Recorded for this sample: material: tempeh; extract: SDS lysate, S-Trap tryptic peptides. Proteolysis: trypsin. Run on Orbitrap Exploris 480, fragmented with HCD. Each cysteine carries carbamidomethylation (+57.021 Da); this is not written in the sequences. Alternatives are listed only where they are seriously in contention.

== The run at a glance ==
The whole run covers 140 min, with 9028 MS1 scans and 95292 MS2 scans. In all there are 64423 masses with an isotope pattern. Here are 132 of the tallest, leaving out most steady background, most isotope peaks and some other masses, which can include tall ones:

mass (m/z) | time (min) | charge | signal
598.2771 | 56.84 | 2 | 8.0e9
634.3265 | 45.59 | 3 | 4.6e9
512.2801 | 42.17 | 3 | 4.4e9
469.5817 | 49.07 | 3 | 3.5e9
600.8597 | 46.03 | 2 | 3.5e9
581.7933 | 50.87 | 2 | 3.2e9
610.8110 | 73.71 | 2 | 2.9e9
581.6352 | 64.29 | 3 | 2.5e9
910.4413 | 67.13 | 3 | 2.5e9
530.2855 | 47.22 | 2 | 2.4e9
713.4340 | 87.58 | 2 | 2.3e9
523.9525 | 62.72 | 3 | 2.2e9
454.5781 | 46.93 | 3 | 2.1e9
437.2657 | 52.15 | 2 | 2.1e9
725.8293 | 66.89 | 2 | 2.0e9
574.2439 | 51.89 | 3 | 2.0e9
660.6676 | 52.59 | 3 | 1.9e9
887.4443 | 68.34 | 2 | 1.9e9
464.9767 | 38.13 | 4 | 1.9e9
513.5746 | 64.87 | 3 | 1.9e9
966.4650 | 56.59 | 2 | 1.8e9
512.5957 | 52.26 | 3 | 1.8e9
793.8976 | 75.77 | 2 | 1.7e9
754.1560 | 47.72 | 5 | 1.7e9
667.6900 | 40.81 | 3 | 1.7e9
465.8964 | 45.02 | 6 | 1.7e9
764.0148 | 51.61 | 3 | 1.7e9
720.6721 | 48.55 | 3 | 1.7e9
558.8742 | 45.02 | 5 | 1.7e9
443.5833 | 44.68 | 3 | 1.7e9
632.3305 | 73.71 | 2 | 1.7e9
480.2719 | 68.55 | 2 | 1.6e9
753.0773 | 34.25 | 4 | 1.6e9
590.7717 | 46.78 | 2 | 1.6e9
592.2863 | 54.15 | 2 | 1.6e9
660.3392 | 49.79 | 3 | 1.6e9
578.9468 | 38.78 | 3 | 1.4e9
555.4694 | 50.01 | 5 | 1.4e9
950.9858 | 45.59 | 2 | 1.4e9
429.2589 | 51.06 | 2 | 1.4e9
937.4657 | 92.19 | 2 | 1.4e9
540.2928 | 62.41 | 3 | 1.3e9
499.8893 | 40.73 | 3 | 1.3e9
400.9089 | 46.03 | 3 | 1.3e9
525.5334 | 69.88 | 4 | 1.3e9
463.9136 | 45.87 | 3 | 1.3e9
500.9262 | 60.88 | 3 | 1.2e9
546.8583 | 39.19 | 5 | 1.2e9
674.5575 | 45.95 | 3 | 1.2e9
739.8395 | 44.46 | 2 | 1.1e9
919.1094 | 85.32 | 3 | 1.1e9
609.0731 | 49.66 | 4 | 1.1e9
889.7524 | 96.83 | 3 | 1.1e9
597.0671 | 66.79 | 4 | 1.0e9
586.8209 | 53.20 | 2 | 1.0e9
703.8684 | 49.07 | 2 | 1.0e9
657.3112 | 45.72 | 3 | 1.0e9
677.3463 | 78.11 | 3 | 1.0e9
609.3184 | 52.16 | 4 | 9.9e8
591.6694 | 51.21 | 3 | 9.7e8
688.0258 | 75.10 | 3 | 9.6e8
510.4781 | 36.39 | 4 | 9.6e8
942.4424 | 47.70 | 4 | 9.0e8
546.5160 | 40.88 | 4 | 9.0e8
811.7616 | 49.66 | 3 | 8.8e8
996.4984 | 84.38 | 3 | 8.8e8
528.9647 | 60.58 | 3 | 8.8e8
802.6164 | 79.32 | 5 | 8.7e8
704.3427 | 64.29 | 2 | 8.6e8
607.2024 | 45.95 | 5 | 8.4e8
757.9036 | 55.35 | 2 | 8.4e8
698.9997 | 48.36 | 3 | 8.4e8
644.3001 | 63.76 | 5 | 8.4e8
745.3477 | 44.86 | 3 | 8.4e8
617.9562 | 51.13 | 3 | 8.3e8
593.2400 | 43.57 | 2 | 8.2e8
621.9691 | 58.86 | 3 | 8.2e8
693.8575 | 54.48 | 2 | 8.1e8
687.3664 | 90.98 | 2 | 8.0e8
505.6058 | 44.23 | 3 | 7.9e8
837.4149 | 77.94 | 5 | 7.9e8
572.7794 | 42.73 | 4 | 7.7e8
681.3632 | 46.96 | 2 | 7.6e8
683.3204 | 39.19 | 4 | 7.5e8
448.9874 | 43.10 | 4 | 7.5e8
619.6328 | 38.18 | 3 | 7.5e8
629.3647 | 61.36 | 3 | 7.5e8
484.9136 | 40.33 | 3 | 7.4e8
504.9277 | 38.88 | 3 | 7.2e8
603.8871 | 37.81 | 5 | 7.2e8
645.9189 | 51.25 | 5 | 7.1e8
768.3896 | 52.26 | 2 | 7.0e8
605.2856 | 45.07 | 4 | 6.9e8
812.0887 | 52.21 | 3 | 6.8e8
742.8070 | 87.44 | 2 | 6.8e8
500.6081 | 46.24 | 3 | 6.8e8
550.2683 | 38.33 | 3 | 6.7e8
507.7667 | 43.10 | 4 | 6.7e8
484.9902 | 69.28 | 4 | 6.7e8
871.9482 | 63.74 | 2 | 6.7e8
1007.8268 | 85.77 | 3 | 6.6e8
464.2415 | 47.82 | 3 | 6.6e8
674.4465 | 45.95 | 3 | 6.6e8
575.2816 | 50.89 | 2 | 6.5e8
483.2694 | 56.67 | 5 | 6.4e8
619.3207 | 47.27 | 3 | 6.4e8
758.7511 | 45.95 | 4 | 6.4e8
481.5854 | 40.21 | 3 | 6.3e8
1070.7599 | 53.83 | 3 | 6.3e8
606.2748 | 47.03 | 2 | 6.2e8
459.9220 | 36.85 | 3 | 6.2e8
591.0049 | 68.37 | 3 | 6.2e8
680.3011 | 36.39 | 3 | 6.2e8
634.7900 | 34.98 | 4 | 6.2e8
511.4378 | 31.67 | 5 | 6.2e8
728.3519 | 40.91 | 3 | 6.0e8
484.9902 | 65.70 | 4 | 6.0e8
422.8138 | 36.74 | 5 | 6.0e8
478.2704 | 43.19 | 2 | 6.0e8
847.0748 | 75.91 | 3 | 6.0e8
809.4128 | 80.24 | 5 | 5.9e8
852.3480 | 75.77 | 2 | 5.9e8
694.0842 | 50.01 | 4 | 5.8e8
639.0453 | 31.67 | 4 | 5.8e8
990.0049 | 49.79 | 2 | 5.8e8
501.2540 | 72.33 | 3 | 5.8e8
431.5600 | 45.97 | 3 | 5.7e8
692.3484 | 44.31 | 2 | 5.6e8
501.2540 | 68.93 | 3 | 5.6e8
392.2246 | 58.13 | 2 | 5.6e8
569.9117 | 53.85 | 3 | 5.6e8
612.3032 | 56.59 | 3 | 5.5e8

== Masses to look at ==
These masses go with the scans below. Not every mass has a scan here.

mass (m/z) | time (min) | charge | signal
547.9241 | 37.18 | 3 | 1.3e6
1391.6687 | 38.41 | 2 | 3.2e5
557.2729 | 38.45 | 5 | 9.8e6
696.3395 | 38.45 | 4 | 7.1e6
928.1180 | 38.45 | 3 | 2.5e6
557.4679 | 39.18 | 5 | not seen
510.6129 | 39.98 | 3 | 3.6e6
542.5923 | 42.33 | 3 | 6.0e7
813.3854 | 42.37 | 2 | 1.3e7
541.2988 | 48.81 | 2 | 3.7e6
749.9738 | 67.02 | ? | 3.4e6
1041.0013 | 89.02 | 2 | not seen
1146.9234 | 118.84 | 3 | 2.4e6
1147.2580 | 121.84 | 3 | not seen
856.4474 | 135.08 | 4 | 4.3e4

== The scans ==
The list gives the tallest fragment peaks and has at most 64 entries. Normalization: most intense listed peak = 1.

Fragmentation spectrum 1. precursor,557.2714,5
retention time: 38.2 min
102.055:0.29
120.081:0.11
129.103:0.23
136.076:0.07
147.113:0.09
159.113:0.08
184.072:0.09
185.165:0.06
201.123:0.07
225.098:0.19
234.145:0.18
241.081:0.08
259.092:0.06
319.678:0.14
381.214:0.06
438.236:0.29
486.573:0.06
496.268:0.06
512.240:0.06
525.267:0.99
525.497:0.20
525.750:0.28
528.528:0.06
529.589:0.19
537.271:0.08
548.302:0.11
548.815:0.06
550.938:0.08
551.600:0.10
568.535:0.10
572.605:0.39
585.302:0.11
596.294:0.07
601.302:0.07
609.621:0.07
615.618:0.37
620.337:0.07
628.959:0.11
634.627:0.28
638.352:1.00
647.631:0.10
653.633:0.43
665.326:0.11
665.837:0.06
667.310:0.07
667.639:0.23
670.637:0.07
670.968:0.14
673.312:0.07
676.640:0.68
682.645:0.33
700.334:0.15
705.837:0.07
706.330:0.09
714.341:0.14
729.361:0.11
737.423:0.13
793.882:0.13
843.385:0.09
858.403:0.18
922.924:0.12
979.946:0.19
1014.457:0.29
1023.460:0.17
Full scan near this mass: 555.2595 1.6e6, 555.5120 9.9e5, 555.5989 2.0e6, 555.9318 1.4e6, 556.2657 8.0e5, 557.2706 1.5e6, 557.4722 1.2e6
Interpreted peaks: y1 147.11, y2 234.15, y3 381.21, y4 438.24, y5 525.27, y6 638.35, y6++ 319.68, y7 737.42, b2 225.10, b10++ 537.27, b11++ 601.30, b12++ 665.33, b13++ 729.36, b13+++ 486.57, b14++ 793.88, b14+++ 529.59, b15++ 858.40, b15+++ 572.61, b16++ 922.92, b16+++ 615.62, b17+++ 634.63, b18++ 979.95, b18+++ 653.63, b19++ 1023.46, b19+++ 682.65, y1-H2O 129.10, y6-H2O 620.34, b19-H2O++ 1014.46, int. LS 201.12, int. EE-H2O 241.08, int. EE 259.09, immonium E 102.06, immonium F 120.08
Assignment: SHGGRKQGQHQQQEEEGGSVLSGFSK (near certain)

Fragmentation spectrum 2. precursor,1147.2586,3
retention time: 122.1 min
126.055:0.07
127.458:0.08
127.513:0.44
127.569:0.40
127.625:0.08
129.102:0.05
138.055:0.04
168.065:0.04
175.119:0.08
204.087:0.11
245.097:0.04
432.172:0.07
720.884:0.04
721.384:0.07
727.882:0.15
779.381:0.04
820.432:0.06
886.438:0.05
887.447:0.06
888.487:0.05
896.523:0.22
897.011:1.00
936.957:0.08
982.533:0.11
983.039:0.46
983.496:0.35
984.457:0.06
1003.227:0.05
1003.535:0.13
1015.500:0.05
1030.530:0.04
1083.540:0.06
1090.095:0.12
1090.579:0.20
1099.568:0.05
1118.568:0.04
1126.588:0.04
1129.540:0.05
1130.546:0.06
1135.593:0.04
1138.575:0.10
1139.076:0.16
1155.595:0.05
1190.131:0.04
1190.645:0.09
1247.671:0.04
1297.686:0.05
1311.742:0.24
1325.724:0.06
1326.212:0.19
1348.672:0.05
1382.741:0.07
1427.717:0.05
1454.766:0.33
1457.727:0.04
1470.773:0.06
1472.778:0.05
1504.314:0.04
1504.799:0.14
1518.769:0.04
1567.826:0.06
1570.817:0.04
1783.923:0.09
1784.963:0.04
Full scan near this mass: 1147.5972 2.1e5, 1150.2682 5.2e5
Interpreted peaks: y12 1454.77, y12++ 727.88, y13 1567.83, y20++ 1126.59, y22++ 1190.65, y24++ 1297.69, y25++ 1326.21, y26++ 1382.74, y28++ 1504.80, b4 432.17, y1-H2O 129.10, y8-H2O 982.53
Assignment: TNDTPM(ox)IGTLAGAN(deam)SLLNALPEEVIQHTFNLK (long shot); or TNDTPM(ox)IGTLAGANSLLN(deam)ALPEEVIQHTFNLK (long shot)
Positional isomers that this scan does not fully resolve.

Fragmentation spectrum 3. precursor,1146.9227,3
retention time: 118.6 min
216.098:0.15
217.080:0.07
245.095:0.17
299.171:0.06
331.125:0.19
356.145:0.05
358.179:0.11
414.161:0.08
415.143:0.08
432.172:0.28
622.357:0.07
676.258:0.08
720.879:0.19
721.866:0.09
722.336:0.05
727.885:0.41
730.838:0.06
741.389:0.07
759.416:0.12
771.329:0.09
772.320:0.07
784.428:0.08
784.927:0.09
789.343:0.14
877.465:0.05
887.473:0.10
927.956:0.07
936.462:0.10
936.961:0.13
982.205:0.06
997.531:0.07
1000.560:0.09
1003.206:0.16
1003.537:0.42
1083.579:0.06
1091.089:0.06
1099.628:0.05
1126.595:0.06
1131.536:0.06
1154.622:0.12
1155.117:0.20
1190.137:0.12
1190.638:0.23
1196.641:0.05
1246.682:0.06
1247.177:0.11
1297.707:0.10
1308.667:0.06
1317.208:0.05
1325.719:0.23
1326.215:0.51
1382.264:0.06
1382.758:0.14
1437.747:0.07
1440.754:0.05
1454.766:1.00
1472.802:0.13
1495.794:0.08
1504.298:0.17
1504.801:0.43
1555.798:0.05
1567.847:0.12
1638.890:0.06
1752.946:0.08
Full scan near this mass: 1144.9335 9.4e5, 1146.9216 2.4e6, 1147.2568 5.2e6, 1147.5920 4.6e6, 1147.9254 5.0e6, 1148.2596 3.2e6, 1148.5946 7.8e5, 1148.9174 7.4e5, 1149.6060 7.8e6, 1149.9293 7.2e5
Interpreted peaks: y5 622.36, y6 759.42, y7 887.47, y8 1000.56, y9 1099.63, y12 1454.77, y12++ 727.89, y13 1567.85, y13++ 784.43, y14 1638.89, y15 1752.95, y21++ 1154.62, y22++ 1190.14, y23++ 1246.68, y25++ 1325.72, y26++ 1382.26, y28++ 1504.30, b2 216.10, b3 331.13, b4 432.17, b6 676.26, b7 789.34, b11 1131.54, y12-NH3 1437.75, y25-NH3++ 1317.21, y28-NH3++ 1495.79, b4-H2O 414.16, b4-NH3 415.14, b7-H2O 771.33, b7-NH3 772.32, int. DT 217.08, int. PM(ox) 245.10, int. LNA 299.17, int. PEE 356.15, int. PM(ox)I 358.18, y13++ iso1 784.93, y21++ iso1 1155.12, y22++ iso1 1190.64, y23++ iso1 1247.18, y25++ iso1 1326.22, y26++ iso1 1382.76, y28++ iso1 1504.80
Assignment: TNDTPM(ox)IGTLAGANSLLNALPEEVIQHTFNLK (near certain)

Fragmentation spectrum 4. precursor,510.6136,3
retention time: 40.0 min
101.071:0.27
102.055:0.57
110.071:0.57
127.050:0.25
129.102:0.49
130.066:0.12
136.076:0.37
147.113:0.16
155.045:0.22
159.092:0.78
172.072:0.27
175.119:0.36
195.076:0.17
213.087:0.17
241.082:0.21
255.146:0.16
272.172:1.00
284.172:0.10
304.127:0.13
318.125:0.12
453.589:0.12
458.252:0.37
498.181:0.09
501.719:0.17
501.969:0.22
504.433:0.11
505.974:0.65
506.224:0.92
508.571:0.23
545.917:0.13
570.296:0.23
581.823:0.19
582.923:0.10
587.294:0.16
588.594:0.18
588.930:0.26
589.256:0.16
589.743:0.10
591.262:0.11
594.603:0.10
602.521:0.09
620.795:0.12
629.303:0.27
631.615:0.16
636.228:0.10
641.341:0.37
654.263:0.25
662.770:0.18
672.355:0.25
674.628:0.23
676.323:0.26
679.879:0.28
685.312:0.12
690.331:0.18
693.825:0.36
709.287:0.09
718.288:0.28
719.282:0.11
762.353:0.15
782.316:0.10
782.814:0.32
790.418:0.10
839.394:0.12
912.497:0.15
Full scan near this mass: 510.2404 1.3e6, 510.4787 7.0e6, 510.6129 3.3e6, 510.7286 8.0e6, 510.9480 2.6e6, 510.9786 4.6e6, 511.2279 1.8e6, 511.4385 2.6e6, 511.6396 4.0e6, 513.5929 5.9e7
Interpreted peaks: y1 147.11, y2 284.17, y5 570.30, y6 641.34, y9 912.50, y11++ 581.82, y13++ 679.88, y13+++ 453.59, b2 172.07, b8 790.42, y1-H2O 129.10, b2-NH3 155.05, immonium H 110.07
Assignment: GNPVHLTAVATNAHK (near certain)
Probably co-isolated: HHGTTGVYGIDTDR, 3+, precursor 510.24. Ions: y1 175.12, y4 506.22, b6 591.26, y6 676.32, b7 690.33, y7 839.39

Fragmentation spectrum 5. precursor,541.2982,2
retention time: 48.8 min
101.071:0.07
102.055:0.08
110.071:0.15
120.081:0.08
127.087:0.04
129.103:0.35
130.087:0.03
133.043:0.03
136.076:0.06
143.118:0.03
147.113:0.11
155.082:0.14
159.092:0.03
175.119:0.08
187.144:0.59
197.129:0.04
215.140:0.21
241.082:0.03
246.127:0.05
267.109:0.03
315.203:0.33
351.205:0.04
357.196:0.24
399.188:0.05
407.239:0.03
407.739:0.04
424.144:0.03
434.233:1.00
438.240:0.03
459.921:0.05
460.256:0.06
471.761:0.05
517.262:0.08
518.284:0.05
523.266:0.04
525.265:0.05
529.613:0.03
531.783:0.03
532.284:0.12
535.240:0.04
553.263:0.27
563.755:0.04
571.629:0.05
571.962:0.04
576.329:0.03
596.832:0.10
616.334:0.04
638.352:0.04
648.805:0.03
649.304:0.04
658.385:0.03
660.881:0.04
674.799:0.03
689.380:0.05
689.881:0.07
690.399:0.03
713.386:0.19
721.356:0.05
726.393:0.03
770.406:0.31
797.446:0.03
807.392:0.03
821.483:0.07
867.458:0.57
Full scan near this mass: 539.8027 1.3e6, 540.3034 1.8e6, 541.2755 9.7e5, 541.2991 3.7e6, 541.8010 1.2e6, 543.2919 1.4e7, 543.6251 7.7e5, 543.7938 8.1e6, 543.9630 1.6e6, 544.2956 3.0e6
Interpreted peaks: y1 147.11, y3 315.20, y5 517.26, y6 616.33, y7 713.39, y7++ 357.20, y8 770.41, y9 867.46, y9++ 434.23, b2 215.14, y1-H2O 129.10, y1-NH3 130.09, b2-H2O 197.13, b4-H2O 351.21, a2 187.14, int. PG-CO 127.09, int. PG 155.08, int. PVSD 399.19, int. PGPVSD 553.26
Assignment: TLPGPVSDPAK (near certain)

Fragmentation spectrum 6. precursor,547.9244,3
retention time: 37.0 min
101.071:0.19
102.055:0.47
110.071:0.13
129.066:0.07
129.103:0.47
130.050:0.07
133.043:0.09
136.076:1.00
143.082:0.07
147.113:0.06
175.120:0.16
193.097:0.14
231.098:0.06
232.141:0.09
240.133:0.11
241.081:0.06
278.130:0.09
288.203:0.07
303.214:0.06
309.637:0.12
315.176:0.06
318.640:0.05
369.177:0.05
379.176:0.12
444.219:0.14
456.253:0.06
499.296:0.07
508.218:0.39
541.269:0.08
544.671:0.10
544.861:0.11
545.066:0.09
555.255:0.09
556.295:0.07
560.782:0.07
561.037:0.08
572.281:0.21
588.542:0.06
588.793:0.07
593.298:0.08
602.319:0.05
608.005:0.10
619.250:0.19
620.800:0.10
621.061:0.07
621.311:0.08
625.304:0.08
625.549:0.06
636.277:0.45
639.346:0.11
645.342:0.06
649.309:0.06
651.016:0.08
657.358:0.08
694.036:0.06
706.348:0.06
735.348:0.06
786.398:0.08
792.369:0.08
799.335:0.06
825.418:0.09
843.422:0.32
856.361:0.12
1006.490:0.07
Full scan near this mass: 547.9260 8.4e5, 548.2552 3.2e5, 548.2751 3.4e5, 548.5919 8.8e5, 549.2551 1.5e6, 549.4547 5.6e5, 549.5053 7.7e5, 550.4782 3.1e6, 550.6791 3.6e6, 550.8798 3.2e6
Interpreted peaks: y1 175.12, y2 232.14, y3 379.18, y4 508.22, y5 636.28, y5++ 318.64, y6 799.34, y7 856.36, b6 657.36, b7 786.40, b8 843.42, b9 1006.49, y3-CH4SO 315.18, y4-CH4SO 444.22, y5-CH4SO 572.28, y5-NH3 619.25, y5-H2O++ 309.64, y6-CH4SO 735.35, y7-CH4SO 792.37, b2-H2O 240.13, b3-NH3 369.18, b6-H2O 639.35, b8-H2O 825.42, int. TE 231.10, immonium Q 101.07, immonium E 102.06, immonium Y 136.08
Assignment: KEQLGTEGYQEM(ox)GR (near certain)

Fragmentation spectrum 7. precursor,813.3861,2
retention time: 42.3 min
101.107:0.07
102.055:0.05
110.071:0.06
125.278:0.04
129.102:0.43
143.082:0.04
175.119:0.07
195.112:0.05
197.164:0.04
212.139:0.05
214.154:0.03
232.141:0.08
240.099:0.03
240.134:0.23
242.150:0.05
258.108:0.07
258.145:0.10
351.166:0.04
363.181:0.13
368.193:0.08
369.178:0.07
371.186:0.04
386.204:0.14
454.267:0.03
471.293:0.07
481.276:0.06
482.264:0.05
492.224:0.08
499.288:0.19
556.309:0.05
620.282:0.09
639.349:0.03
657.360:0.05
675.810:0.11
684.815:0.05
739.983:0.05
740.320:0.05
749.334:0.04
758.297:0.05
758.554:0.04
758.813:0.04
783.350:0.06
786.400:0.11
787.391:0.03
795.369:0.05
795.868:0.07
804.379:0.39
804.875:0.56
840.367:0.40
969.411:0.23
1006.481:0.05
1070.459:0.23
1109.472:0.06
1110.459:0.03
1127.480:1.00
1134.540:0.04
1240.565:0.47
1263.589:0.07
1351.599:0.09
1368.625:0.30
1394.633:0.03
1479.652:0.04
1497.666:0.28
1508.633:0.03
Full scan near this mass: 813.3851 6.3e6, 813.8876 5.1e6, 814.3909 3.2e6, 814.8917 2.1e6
Compared with scan 6, this peptide measures about 15.99 Da lighter. The peaks in common include scan 6's b6, b7, b9, y1 and y2. Shifted by that mass: that scan's y3 to 363.18, y4 to 492.22, y5 to 620.28, y6 to 783.35, y7 to 840.37.
Interpreted peaks: y1 175.12, y2 232.14, y3 363.18, y4 492.22, y5 620.28, y6 783.35, y7 840.37, y8 969.41, y9 1070.46, y10 1127.48, y11 1240.57, y12 1368.63, y12++ 684.82, y13 1497.67, y13++ 749.33, b2 258.15, b3 386.20, b4 499.29, b5 556.31, b6 657.36, b7 786.40, b9 1006.48, b10 1134.54, b11 1263.59, b12 1394.63, y10-H2O 1109.47, y10-NH3 1110.46, y12-NH3 1351.60, y12-H2O++ 675.81, y13-H2O 1479.65, b2-H2O 240.13, b3-H2O 368.19, b3-NH3 369.18, b4-H2O 481.28, b4-NH3 482.26, b6-H2O 639.35, a1 101.11, a4 471.29, precursor-H2O++ 804.38, precursor-NH3++ 804.88, int. QL-CO 214.15, int. EQ-H2O 240.10, int. QL 242.15, int. EQ 258.11, immonium E 102.06
Assignment: KEQLGTEGYQEMGR (near certain)

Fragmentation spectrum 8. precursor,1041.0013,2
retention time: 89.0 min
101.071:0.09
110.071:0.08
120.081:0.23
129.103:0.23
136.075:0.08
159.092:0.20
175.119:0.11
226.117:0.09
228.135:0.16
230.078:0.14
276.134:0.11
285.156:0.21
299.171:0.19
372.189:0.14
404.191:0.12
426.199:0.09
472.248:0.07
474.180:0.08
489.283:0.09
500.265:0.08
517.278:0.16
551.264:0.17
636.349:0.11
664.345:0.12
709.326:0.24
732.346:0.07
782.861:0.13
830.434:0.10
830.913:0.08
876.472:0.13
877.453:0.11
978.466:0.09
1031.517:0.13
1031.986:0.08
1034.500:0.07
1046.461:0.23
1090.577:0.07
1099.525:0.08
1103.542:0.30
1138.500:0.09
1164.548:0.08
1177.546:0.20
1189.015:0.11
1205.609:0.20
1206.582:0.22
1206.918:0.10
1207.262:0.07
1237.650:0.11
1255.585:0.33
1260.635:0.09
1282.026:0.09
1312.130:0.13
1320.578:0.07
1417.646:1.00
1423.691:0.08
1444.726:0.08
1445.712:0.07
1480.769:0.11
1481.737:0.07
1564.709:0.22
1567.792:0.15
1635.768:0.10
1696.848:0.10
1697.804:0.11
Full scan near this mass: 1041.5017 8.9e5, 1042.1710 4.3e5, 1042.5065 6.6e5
Interpreted peaks: y3 372.19, y7 877.45, y9 1103.54, y11 1320.58, y12 1417.65, y12++ 709.33, y13 1564.71, y13++ 782.86, y14 1635.77, b4 299.17, b6 517.28, b7 664.35, b10 978.47, a2 101.07, a6 489.28, a7 636.35, precursor-H2O++ 1031.99, int. GFA 276.13, immonium F 120.08
Assignment: GAIGFAFPGCPETFEKPQQ (very likely)

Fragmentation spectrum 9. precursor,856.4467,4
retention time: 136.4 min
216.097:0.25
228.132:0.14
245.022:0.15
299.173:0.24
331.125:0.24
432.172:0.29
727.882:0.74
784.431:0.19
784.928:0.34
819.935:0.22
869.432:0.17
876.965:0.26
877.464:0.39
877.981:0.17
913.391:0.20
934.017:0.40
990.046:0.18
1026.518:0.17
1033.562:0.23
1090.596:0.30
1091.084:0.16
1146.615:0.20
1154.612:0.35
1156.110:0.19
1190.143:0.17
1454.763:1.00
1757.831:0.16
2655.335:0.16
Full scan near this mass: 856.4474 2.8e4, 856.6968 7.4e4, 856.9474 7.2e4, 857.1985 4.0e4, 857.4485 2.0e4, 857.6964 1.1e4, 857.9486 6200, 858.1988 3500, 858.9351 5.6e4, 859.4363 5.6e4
Against scan 3, this peptide measures about 15.99 Da lighter. The peaks in common include scan 3's b2, b3, b4, y12, y12++, y13++, y21++ and y22++.
Interpreted peaks: y12 1454.76, y12++ 727.88, y13++ 784.43, y14++ 819.94, y15++ 876.97, y17++ 990.05, y18++ 1033.56, y19++ 1090.60, y21++ 1154.61, y22++ 1190.14, b2 216.10, b3 331.13, b4 432.17, b9-H2O 913.39, int. LN 228.13, int. LNA 299.17, y13++ iso1 784.93, y15++ iso1 877.46
Assignment: TNDTPMIGTLAGANSLLNALPEEVIQHTFNLK (very likely)

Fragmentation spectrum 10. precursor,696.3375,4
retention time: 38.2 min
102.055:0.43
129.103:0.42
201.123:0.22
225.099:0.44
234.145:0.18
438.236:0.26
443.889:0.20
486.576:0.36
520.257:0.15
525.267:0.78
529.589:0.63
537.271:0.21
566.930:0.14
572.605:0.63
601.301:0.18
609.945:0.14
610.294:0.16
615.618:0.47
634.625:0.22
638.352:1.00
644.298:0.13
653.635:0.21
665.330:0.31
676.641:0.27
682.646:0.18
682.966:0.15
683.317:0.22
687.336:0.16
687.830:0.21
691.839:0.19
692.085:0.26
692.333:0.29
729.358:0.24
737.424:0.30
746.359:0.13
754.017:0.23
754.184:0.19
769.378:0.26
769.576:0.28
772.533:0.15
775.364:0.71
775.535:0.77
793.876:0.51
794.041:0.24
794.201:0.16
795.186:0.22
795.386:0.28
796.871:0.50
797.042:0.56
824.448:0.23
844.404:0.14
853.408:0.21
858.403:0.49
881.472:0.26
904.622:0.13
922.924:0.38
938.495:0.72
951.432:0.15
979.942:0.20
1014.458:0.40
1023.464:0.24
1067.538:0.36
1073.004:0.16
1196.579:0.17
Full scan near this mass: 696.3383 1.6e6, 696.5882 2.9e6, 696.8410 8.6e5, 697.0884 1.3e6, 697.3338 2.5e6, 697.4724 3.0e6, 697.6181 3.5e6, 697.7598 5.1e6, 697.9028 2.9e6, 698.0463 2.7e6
Same neutral mass as scan 1, at another charge and at about the same time. Recurring here: that scan's b18+++, b19++, b19+++, y2, y4, y5, y6 and y7.
Interpreted peaks: y2 234.15, y4 438.24, y5 525.27, y6 638.35, y7 737.42, y8 824.45, y9 881.47, y10 938.50, y11 1067.54, y12 1196.58, b2 225.10, b10++ 537.27, b11++ 601.30, b12++ 665.33, b12+++ 443.89, b13++ 729.36, b13+++ 486.58, b14++ 793.88, b14+++ 529.59, b15++ 858.40, b15+++ 572.61, b16++ 922.92, b16+++ 615.62, b17++ 951.43, b17+++ 634.63, b18++ 979.94, b18+++ 653.64, b19++ 1023.46, b19+++ 682.65, b20++ 1073.00, y1-H2O 129.10, b19-H2O++ 1014.46, precursor-H2O++++ 691.84, precursor-NH3++++ 692.09, int. LS 201.12, immonium E 102.06, precursor-NH3++++ iso1 692.33
Assignment: SHGGRKQGQHQQQEEEGGSVLSGFSK (near certain)

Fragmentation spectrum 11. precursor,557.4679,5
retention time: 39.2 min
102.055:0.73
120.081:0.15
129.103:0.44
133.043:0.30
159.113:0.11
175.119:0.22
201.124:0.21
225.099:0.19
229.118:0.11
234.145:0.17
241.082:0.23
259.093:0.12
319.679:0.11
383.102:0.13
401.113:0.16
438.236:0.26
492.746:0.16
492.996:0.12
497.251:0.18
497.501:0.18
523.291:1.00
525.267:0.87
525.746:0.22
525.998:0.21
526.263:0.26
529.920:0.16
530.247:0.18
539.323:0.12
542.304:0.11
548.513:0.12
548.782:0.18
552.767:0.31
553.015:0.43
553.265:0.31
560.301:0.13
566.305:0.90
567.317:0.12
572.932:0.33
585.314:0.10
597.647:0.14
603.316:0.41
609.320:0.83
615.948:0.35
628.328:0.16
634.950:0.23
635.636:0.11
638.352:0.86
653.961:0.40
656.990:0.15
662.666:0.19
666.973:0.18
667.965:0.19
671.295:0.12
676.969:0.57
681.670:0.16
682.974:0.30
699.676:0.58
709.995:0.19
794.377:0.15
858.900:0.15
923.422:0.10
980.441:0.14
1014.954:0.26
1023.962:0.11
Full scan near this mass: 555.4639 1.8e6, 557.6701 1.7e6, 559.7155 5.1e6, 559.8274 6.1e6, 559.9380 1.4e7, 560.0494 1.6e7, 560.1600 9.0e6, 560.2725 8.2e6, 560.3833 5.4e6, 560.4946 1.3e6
Interpreted peaks: y2 234.15, y4 438.24, y5 525.27, y6 638.35, y6++ 319.68, b2 225.10, b14++ 794.38, b14+++ 529.92, b15++ 858.90, b15+++ 572.93, b16++ 923.42, b16+++ 615.95, b17+++ 634.95, b18++ 980.44, b18+++ 653.96, b19++ 1023.96, b19+++ 682.97, y1-H2O 129.10, b19-H2O++ 1014.95, immonium E 102.06, immonium F 120.08
Assignment: SHGGRKQGQHQ(deam)QQEEEGGSVLSGFSK (long shot); or SHGGRKQGQHQQ(deam)QEEEGGSVLSGFSK (long shot); or SHGGRKQGQHQQQ(deam)EEEGGSVLSGFSK (long shot); or SHGGRKQ(deam)GQHQQQEEEGGSVLSGFSK (long shot)
Positional isomers that this scan does not fully resolve.

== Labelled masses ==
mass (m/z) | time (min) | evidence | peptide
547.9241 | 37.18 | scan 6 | KEQLGTEGYQEM(ox)GR
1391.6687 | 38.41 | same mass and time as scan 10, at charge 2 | SHGGRKQGQHQQQEEEGGSVLSGFSK
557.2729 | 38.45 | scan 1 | SHGGRKQGQHQQQEEEGGSVLSGFSK
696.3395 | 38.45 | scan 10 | SHGGRKQGQHQQQEEEGGSVLSGFSK
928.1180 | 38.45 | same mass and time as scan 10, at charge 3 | SHGGRKQGQHQQQEEEGGSVLSGFSK
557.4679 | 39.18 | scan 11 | SHGGRKQGQHQ(deam)QQEEEGGSVLSGFSK (only a guess)
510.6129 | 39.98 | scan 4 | GNPVHLTAVATNAHK
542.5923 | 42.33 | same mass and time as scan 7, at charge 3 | KEQLGTEGYQEMGR
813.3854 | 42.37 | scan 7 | KEQLGTEGYQEMGR
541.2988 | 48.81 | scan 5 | TLPGPVSDPAK
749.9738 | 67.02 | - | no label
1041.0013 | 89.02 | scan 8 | GAIGFAFPGCPETFEKPQQ
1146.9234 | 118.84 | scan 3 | TNDTPM(ox)IGTLAGANSLLNALPEEVIQHTFNLK
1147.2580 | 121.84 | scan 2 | TNDTPM(ox)IGTLAGAN(deam)SLLNALPEEVIQHTFNLK (only a guess)
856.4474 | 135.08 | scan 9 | TNDTPMIGTLAGANSLLNALPEEVIQHTFNLK